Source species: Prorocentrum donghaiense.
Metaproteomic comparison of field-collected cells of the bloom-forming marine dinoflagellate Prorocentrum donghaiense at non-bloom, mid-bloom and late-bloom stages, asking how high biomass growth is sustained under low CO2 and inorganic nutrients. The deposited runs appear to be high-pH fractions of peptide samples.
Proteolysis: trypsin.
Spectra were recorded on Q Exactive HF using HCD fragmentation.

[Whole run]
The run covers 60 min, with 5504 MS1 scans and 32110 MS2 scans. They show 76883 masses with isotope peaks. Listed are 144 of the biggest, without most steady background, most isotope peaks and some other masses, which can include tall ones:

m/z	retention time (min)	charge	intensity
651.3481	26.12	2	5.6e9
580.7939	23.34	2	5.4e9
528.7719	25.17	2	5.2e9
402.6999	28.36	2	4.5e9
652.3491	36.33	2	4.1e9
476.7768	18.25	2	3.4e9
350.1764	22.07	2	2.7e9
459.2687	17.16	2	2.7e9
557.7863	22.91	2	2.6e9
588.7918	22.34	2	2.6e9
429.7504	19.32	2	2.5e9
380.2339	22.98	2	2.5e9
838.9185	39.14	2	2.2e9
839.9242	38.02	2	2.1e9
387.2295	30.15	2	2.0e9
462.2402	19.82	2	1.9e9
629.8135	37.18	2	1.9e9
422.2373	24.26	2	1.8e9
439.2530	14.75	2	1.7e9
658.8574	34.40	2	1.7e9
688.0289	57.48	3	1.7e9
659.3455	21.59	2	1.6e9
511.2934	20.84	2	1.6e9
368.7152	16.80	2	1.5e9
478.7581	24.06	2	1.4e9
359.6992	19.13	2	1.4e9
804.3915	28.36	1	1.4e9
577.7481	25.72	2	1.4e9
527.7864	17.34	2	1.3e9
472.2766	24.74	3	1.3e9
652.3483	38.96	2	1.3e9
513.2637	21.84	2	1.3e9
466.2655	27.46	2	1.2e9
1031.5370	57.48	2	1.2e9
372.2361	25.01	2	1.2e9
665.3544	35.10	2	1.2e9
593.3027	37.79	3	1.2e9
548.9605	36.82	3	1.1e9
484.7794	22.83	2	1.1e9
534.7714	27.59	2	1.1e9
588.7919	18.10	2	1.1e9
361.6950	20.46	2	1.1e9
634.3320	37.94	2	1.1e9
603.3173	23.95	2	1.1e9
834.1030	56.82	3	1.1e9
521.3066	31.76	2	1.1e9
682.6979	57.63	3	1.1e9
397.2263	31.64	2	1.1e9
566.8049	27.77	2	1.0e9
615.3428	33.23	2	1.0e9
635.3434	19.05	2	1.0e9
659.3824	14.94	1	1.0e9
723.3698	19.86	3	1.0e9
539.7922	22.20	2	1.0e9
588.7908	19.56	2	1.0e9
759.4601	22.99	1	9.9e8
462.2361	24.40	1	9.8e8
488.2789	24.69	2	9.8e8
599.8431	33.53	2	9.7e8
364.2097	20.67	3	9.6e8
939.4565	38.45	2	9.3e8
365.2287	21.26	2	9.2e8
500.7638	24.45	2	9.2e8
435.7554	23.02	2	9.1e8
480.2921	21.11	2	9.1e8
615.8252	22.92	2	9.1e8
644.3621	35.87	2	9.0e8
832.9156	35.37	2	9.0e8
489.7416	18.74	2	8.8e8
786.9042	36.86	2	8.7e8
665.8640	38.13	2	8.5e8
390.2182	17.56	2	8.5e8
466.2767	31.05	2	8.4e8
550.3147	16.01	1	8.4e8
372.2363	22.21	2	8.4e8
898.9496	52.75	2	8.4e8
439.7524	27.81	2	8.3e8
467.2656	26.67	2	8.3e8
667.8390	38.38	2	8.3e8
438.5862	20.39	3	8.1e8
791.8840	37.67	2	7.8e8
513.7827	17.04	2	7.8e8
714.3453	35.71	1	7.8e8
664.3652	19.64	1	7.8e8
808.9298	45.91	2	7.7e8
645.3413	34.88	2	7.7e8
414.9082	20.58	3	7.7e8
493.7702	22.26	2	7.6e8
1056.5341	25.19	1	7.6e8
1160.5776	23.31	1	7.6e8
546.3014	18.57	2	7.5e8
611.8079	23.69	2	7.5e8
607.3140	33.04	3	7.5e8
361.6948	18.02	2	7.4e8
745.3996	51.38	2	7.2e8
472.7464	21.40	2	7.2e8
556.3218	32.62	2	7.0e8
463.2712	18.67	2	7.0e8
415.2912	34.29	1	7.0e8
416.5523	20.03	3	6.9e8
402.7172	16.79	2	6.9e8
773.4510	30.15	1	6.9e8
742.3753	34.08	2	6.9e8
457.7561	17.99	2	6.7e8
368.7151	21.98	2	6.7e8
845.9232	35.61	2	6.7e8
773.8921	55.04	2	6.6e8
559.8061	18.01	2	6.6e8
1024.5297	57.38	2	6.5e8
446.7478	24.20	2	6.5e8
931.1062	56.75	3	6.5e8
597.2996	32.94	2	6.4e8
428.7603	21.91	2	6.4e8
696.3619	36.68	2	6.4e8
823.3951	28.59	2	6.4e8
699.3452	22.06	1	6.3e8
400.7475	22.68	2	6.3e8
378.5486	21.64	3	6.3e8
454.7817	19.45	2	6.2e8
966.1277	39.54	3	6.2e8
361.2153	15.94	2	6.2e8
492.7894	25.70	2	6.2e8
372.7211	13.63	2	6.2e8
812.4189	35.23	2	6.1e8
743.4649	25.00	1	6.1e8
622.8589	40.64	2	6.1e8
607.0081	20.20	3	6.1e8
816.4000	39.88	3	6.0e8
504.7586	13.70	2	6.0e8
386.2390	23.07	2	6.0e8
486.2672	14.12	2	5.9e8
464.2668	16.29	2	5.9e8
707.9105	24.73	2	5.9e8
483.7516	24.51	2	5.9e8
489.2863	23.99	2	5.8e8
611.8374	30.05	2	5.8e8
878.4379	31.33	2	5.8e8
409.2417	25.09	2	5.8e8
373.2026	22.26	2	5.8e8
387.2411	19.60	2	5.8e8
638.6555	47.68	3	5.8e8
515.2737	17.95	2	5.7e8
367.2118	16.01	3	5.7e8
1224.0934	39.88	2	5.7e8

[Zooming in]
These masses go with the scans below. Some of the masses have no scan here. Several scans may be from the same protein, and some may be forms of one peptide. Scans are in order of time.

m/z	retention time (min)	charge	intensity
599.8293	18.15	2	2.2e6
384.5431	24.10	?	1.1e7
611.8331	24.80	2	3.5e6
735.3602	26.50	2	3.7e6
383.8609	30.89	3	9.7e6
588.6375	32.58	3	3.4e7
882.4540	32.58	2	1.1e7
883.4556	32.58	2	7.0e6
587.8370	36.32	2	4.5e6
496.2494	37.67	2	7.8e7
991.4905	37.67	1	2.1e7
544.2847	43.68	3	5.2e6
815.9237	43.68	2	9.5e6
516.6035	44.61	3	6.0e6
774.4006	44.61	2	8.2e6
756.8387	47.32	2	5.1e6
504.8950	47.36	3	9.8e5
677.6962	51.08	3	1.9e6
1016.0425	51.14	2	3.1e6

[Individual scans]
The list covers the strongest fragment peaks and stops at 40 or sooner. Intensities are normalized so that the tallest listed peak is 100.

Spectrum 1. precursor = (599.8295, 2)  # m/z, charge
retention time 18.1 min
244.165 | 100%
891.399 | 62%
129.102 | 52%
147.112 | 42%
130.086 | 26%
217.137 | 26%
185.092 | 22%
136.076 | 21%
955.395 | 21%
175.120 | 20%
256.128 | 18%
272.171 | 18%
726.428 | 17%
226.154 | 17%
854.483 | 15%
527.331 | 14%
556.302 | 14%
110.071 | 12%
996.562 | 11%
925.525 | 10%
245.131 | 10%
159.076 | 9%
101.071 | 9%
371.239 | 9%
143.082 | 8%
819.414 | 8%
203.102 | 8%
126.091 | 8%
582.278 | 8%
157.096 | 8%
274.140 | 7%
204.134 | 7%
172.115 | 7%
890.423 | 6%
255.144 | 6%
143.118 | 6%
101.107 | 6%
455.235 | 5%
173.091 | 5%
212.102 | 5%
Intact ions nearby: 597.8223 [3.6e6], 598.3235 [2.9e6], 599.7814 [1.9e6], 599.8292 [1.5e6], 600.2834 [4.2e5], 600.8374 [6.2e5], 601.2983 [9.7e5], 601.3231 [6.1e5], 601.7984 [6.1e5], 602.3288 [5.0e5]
Identified fragments: 101.07 Imm-Q, 175.12 y(1), 185.09 b(2)-H2O, 203.10 b(2), 255.14 y(2)-NH3, 256.13 b(3)-H2O, 272.17 y(2), 274.14 b(3), 371.24 y(3), 527.33 y(5), 726.43 y(7), 854.48 y(8), 925.53 y(9), 996.56 y(10)
Peptide candidates:
1. TTAAQQAGVVPR - 99%
From: Uncharacterized protein (PCOR1329_LOCUS61038, A0ABN9VTH7, Prorocentrum cordatum)

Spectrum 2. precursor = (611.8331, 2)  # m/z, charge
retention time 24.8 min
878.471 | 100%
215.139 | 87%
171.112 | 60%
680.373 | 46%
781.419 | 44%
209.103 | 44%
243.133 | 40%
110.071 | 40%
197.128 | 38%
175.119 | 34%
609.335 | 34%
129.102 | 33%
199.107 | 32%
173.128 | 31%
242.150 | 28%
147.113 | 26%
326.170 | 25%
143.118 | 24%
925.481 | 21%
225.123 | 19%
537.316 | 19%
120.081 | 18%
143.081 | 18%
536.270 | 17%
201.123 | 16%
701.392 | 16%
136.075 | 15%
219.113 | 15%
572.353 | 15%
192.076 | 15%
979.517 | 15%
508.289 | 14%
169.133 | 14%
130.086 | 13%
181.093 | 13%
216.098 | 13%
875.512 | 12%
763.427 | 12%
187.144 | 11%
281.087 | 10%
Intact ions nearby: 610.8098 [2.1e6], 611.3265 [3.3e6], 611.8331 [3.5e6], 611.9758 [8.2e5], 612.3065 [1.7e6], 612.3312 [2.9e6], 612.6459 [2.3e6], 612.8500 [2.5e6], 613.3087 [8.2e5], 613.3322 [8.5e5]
Identified fragments: 136.08 Imm-Y, 171.11 internal-TP-CO, 175.12 y(1), 199.11 internal-TP, 215.14 a(2), 225.12 b(2)-H2O, 243.13 b(2), 326.17 b(3)-H2O, 508.29 y(4), 609.34 y(5), 680.37 y(6), 781.42 y(7), 878.47 y(8), 979.52 y(9)
Peptide candidates:
1. ELTPTATAYVR selected as M+1 - 90%
From: MGS-like domain-containing protein (PCOR1329_LOCUS47688, A0ABN9UFV4, Prorocentrum cordatum)

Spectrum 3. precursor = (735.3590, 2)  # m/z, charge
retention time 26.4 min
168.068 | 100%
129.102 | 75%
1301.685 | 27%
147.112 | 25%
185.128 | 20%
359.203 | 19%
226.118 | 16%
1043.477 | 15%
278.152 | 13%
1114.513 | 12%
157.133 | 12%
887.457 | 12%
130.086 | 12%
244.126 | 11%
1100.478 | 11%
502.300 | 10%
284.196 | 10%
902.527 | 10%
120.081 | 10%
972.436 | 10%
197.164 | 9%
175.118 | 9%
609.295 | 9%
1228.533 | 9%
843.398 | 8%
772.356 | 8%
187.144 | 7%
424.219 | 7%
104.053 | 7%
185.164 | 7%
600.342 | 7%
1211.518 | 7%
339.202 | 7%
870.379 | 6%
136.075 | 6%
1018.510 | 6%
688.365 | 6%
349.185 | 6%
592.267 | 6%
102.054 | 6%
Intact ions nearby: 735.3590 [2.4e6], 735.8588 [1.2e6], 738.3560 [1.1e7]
Identified fragments: 102.05 Imm-E, 104.05 Imm-M, 120.08 Imm-F, 129.10 y(1)-H2O, 130.09 y(1)-NH3, 147.11 y(1), 278.15 y(2), 349.19 y(3), 592.27 y(5), 600.34 b(5), 870.38 y(7), 1100.48 y(9), 1211.52 y(10)-NH3, 1228.53 y(10)
Peptide candidates:
1. KIQTEFMNEAMK - 99%
From: HMG box domain-containing protein (PCOR1329_LOCUS71189, A0ABN9X089, Prorocentrum cordatum)

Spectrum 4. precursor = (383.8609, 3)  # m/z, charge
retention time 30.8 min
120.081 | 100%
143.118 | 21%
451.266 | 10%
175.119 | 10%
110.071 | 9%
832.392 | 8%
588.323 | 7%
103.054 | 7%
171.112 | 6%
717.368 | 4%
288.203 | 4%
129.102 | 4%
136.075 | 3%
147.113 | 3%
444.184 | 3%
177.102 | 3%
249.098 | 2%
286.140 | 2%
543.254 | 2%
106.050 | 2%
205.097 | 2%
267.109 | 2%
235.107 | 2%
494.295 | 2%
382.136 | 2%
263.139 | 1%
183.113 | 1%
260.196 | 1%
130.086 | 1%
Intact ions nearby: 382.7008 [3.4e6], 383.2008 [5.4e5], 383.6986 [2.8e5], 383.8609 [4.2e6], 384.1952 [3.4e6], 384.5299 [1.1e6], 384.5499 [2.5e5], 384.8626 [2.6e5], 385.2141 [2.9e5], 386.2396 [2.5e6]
Identified fragments: 120.08 Imm-F, 143.12 internal-LG-CO, 171.11 internal-LG, 175.12 y(1), 177.10 internal-GF-CO, 205.10 internal-GF, 286.14 b(3), 588.32 y(5), 717.37 y(6)
Peptide candidates:
1. DLGFEGEARR - 45%
2. none of these - 55%
From: Pentatricopeptide repeat-containing protein (PCOR1329_LOCUS69520, A0ABN9WQ31, Prorocentrum cordatum), if the peptide is right

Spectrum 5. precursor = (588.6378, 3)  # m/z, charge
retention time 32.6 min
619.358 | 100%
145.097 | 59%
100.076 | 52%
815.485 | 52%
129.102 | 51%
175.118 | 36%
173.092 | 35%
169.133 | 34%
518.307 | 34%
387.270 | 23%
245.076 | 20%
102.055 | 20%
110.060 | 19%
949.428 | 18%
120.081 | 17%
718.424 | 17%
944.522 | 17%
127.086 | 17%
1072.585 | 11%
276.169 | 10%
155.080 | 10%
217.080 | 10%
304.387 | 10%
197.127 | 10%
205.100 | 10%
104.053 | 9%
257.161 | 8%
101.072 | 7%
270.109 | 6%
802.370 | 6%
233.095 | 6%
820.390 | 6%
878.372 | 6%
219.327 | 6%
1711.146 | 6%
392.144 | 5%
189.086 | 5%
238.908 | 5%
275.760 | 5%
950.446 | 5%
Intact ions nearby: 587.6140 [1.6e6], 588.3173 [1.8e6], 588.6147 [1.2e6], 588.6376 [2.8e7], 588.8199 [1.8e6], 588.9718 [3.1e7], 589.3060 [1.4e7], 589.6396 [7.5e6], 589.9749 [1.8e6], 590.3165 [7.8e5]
Identified fragments: 101.07 Imm-Q, 102.06 Imm-E, 104.05 Imm-M, 120.08 Imm-F, 145.10 a(2), 155.08 b(2)-H2O, 169.13 internal-PV-CO, 173.09 b(2), 175.12 y(1), 189.09 internal-TD-CO, 197.13 internal-PV, 205.10 internal-TM-CO, 217.08 internal-TD, 233.10 internal-TM, 245.08 internal-DE, 257.16 y(2)-NH3, 270.11 b(3)-H2O, 276.17 internal-FK, 387.27 y(3), 392.14 internal-DEF, 518.31 y(4), 619.36 y(5), 718.42 y(6), 802.37 b(7)-H2O, 815.49 y(7), 820.39 b(7), 944.52 y(8), 949.43 b(8), 1072.59 y(9)
Peptide candidates:
1. ATDEFKQEPVTMIVR - 99%
From: EIF3d (PCOR1329_LOCUS85606, A0ABN9YIQ7, Prorocentrum cordatum)

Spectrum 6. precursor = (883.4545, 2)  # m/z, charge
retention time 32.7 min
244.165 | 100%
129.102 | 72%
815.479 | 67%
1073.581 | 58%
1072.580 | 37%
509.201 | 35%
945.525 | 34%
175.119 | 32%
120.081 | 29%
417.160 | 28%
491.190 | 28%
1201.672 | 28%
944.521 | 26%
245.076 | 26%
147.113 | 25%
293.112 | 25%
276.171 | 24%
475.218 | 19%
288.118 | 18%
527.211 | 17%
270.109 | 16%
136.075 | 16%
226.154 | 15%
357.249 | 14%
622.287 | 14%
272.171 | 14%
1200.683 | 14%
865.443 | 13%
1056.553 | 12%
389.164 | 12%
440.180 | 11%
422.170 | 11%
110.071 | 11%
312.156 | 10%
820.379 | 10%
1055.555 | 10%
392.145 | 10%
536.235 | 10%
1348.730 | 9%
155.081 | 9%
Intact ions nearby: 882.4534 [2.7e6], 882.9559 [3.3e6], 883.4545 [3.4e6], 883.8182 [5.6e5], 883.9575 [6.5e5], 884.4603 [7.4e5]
Identified fragments: 120.08 Imm-F, 155.08 b(2)-H2O, 175.12 y(1), 270.11 b(3)-H2O, 288.12 b(3), 389.16 a(4), 392.15 internal-DEF, 417.16 b(4), 475.22 b(8)++, 815.48 y(7), 820.38 b(7), 944.52 y(8), 945.53 y(8) 13C, 1055.56 y(9)-NH3, 1056.55 y(9)-NH3 13C, 1072.58 y(9), 1073.58 y(9) 13C, 1200.68 y(10)
Peptide candidates:
1. ATDEFKQEPVTMIVR selected as M+2 - 99%
From: EIF3d (PCOR1329_LOCUS85606, A0ABN9YIQ7, Prorocentrum cordatum)

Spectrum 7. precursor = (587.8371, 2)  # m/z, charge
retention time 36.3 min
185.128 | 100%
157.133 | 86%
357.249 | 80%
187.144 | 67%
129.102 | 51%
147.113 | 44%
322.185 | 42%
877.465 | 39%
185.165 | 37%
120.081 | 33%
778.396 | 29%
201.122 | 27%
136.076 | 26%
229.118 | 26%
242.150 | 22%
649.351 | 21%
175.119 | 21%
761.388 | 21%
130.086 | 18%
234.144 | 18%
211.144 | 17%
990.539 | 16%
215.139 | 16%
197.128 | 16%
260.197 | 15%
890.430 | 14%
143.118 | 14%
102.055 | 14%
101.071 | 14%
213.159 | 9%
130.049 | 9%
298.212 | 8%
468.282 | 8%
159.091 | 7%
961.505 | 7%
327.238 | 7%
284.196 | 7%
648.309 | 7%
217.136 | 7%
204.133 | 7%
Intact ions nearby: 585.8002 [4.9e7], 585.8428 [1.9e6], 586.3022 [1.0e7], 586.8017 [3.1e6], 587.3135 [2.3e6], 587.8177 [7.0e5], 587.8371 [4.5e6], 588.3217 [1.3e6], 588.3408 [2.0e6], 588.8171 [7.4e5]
Identified fragments: 102.06 Imm-E, 129.10 y(1)-H2O, 130.09 y(1)-NH3, 136.08 Imm-Y, 147.11 y(1), 157.13 a(2), 185.13 b(2), 185.17 internal-IV-CO, 201.12 internal-VE-CO, 211.14 internal-PL, 213.16 internal-IV, 229.12 internal-VE, 260.20 y(2), 284.20 internal-AIV, 298.21 b(3), 357.25 y(3), 468.28 y(4)-H2O, 649.35 y(5), 778.40 y(6), 877.47 y(7)
Peptide candidates:
1. LAIVEYEPLK - 99%
From: Membrane insertase YidC/Oxa/ALB C-terminal domain-containing protein (PCOR1329_LOCUS58187, A0ABN9VHX0, Prorocentrum cordatum)

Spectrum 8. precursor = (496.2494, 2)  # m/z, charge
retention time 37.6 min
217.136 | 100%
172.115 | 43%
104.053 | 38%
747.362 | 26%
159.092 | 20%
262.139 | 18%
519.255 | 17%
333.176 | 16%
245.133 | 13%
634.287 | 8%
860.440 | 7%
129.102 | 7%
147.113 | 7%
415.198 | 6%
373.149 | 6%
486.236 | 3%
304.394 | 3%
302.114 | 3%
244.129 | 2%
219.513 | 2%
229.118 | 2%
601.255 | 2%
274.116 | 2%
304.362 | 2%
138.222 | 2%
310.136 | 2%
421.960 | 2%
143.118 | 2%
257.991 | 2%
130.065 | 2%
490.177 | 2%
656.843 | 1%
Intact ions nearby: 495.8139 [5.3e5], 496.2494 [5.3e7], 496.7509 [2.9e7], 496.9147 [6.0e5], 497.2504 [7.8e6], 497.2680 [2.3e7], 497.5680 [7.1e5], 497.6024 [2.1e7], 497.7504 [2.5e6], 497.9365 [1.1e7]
Identified fragments: 104.05 Imm-M, 129.10 y(1)-H2O, 147.11 y(1), 159.09 Imm-W, 217.14 a(2), 229.12 internal-LD, 244.13 y(2)-H2O, 245.13 b(2), 262.14 y(2), 274.12 internal-DW-CO, 302.11 internal-DW, 333.18 y(3), 373.15 internal-DWA, 415.20 internal-LDW, 486.24 internal-LDWA, 519.26 y(4), 634.29 y(5), 747.36 y(6), 860.44 y(7)
Peptide candidates:
1. MILDWADK - 99%
From: SPRY domain-containing protein (PCOR1329_LOCUS81322, A0ABN9XZY9, Prorocentrum cordatum)

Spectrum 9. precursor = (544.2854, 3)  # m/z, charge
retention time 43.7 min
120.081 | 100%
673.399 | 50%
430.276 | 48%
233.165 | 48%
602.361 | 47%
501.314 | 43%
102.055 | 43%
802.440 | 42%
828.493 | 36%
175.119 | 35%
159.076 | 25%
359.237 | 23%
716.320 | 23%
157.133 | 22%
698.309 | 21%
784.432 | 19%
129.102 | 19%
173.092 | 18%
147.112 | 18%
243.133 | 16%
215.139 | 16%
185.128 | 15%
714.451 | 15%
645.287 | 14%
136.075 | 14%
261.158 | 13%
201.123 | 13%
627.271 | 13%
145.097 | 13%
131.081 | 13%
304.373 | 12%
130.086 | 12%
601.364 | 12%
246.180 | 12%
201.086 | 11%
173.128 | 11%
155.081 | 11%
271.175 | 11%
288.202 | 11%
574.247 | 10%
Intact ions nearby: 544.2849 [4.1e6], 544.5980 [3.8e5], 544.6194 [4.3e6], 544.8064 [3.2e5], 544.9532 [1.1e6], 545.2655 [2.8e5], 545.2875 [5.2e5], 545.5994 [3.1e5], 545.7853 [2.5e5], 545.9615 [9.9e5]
Identified fragments: 102.06 Imm-E, 131.08 a(2), 145.10 internal-AT-CO, 155.08 internal-AT-H2O, 157.13 internal-AL-CO, 159.08 b(2), 173.09 internal-AT, 175.12 y(1), 185.13 internal-AL, 201.09 internal-AE, 215.14 internal-LE-CO, 243.13 internal-LE, 271.18 y(2)-NH3, 288.20 y(2), 359.24 y(3), 430.28 y(4), 501.31 y(5), 574.25 b(7), 602.36 y(6), 627.27 b(8)-H2O, 645.29 b(8), 673.40 y(7), 698.31 b(9)-H2O, 716.32 b(9), 784.43 y(8)-H2O, 802.44 y(8)
Peptide candidates:
1. TGGSAEAAALEATAAALR - 99%
From: Uncharacterized protein (PCOR1329_LOCUS84150, A0ABN9YEC2, Prorocentrum cordatum)

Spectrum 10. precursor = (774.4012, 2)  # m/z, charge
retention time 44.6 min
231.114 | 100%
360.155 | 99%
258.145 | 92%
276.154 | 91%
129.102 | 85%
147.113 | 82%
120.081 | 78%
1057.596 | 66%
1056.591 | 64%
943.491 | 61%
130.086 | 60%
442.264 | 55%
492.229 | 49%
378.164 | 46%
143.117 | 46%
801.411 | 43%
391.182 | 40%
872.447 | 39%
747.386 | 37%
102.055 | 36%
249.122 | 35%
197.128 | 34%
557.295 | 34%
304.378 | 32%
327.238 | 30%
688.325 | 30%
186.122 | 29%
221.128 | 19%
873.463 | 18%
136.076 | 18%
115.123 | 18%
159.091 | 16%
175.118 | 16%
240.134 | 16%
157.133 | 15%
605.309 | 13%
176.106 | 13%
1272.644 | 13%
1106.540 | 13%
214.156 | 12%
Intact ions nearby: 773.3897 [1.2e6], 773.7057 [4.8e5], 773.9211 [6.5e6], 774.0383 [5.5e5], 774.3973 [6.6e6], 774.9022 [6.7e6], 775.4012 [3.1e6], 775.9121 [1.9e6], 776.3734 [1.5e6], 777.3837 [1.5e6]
Identified fragments: 102.06 Imm-E, 115.12 a(1), 129.10 y(1)-H2O, 130.09 y(1)-NH3, 147.11 y(1), 197.13 b(2)-NH3, 214.16 b(2), 258.15 y(2)-H2O, 276.15 y(2), 327.24 b(3), 360.16 internal-DMI, 391.18 y(3), 442.26 b(4), 492.23 y(4), 557.30 b(5), 605.31 y(5), 688.33 b(6), 747.39 y(7), 801.41 b(7), 872.45 b(8), 943.49 b(9), 1056.59 b(10), 1057.60 b(10) 13C, 1106.54 y(10), 1272.64 b(12)
Peptide candidates:
1. K[+14.0157]AIDDMIAALTDEK - 90%
From: Uncharacterized protein (PCOR1329_LOCUS65523, A0ABN9WAM1, Prorocentrum cordatum)

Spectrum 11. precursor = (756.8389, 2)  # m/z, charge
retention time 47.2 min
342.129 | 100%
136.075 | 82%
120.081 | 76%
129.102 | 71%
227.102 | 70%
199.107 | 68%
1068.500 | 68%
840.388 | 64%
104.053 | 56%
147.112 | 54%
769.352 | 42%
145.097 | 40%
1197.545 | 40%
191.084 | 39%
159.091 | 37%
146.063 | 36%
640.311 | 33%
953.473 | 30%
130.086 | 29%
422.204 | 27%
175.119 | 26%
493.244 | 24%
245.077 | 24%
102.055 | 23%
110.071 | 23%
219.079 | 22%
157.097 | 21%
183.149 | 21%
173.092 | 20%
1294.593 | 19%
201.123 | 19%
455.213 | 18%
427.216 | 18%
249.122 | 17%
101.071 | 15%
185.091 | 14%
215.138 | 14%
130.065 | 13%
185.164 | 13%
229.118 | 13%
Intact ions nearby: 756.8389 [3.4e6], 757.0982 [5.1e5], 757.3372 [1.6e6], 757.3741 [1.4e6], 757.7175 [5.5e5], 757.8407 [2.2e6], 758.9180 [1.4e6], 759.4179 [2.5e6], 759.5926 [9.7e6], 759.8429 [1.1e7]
Identified fragments: 102.06 Imm-E, 104.05 Imm-M, 120.08 Imm-F, 129.10 y(1)-H2O, 130.09 y(1)-NH3, 147.11 y(1), 157.10 internal-SP-CO, 185.09 internal-SP, 191.08 a(2), 199.11 internal-PE-CO, 201.12 internal-DL-CO, 219.08 b(2), 227.10 internal-PE, 229.12 internal-DL, 245.08 internal-ED, 342.13 internal-PED, 422.20 y(4), 455.21 internal-PEDL, 493.24 y(5), 640.31 y(6), 769.35 y(7), 840.39 y(8), 953.47 y(9), 1068.50 y(10), 1197.55 y(11), 1294.59 y(12)
Peptide candidates:
1. MSPEDLAEFASGMK - 99%
From: Membrane insertase YidC/Oxa/ALB C-terminal domain-containing protein (PCOR1329_LOCUS58187, A0ABN9VHX0, Prorocentrum cordatum)

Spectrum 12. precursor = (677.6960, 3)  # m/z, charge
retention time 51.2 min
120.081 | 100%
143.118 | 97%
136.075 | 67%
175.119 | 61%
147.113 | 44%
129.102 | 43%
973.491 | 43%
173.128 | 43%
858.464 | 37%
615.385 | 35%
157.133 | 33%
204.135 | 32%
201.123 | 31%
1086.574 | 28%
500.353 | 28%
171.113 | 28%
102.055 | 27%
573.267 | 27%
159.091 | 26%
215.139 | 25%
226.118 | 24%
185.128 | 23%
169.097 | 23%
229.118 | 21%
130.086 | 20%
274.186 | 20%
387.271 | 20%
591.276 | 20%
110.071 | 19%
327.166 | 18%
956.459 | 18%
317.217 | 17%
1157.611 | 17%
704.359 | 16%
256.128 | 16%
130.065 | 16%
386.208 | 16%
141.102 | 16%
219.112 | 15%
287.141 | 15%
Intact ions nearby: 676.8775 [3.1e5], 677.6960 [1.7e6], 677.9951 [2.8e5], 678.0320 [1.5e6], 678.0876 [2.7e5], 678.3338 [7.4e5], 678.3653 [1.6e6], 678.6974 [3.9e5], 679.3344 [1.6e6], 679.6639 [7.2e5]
Identified fragments: 102.06 Imm-E, 136.08 Imm-Y, 141.10 internal-PA-CO, 143.12 a(2), 157.13 internal-IA-CO, 169.10 internal-PA, 171.11 b(2), 175.12 y(1), 185.13 internal-IA, 201.12 internal-LD-CO, 215.14 internal-TI, 229.12 internal-LD, 256.13 internal-PAS, 274.19 y(2), 327.17 internal-PASA, 387.27 y(3), 500.35 y(4), 591.28 internal-PASAYT, 615.39 y(5), 858.46 y(7), 956.46 y(8)-NH3, 973.49 y(8), 1086.57 y(9), 1157.61 y(10)
Peptide candidates:
1. GIPASAYTIALDNEDLLVR - 99%
From: Membrane insertase YidC/Oxa/ALB C-terminal domain-containing protein (PCOR1329_LOCUS58187, A0ABN9VHX0, Prorocentrum cordatum)

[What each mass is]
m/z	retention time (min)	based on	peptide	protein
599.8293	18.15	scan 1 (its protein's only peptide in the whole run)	TTAAQQAGVVPR	Uncharacterized protein (A0ABN9VTH7) (rests on one peptide)
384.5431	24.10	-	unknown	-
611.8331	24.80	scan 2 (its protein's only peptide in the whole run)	ELTPTATAYVR selected as M+1	MGS-like domain-containing protein (A0ABN9UFV4) (rests on one peptide)
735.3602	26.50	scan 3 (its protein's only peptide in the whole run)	KIQTEFMNEAMK	HMG box domain-containing protein (A0ABN9X089) (rests on one peptide)
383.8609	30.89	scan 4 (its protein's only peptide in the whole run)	DLGFEGEARR (only a guess)	Pentatricopeptide repeat-containing protein (A0ABN9WQ31), if the peptide is right (rests on one peptide)
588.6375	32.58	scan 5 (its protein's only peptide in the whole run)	ATDEFKQEPVTMIVR	EIF3d (A0ABN9YIQ7) (rests on one peptide)
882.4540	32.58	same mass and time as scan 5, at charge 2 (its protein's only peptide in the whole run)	ATDEFKQEPVTMIVR	EIF3d (A0ABN9YIQ7) (rests on one peptide)
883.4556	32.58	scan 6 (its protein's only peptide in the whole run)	ATDEFKQEPVTMIVR selected as M+2	EIF3d (A0ABN9YIQ7) (rests on one peptide)
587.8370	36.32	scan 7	LAIVEYEPLK	Membrane insertase YidC/Oxa/ALB C-terminal domain-containing protein (A0ABN9VHX0)
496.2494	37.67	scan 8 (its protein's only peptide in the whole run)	MILDWADK	SPRY domain-containing protein (A0ABN9XZY9) (rests on one peptide)
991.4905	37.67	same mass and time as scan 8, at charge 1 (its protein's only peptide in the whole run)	MILDWADK	SPRY domain-containing protein (A0ABN9XZY9) (rests on one peptide)
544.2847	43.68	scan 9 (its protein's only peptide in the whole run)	TGGSAEAAALEATAAALR	Uncharacterized protein (A0ABN9YEC2) (rests on one peptide)
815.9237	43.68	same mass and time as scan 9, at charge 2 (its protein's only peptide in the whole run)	TGGSAEAAALEATAAALR	Uncharacterized protein (A0ABN9YEC2) (rests on one peptide)
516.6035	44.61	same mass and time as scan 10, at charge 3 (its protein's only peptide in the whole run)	K[+14.0157]AIDDMIAALTDEK	Uncharacterized protein (A0ABN9WAM1) (rests on one peptide)
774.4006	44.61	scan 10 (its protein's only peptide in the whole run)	K[+14.0157]AIDDMIAALTDEK	Uncharacterized protein (A0ABN9WAM1) (rests on one peptide)
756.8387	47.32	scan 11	MSPEDLAEFASGMK	Membrane insertase YidC/Oxa/ALB C-terminal domain-containing protein (A0ABN9VHX0)
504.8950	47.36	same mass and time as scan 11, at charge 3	MSPEDLAEFASGMK	Membrane insertase YidC/Oxa/ALB C-terminal domain-containing protein (A0ABN9VHX0)
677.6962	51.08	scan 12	GIPASAYTIALDNEDLLVR	Membrane insertase YidC/Oxa/ALB C-terminal domain-containing protein (A0ABN9VHX0)
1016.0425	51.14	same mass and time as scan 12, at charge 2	GIPASAYTIALDNEDLLVR	Membrane insertase YidC/Oxa/ALB C-terminal domain-containing protein (A0ABN9VHX0)

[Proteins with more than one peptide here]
- Scans 7, 11 and 12: 3 peptides of Membrane insertase YidC/Oxa/ALB C-terminal domain-containing protein (PCOR1329_LOCUS58187, A0ABN9VHX0, Prorocentrum cordatum). These scans cover residues 359-368, 558-576 and 768-781 of its 819 residues.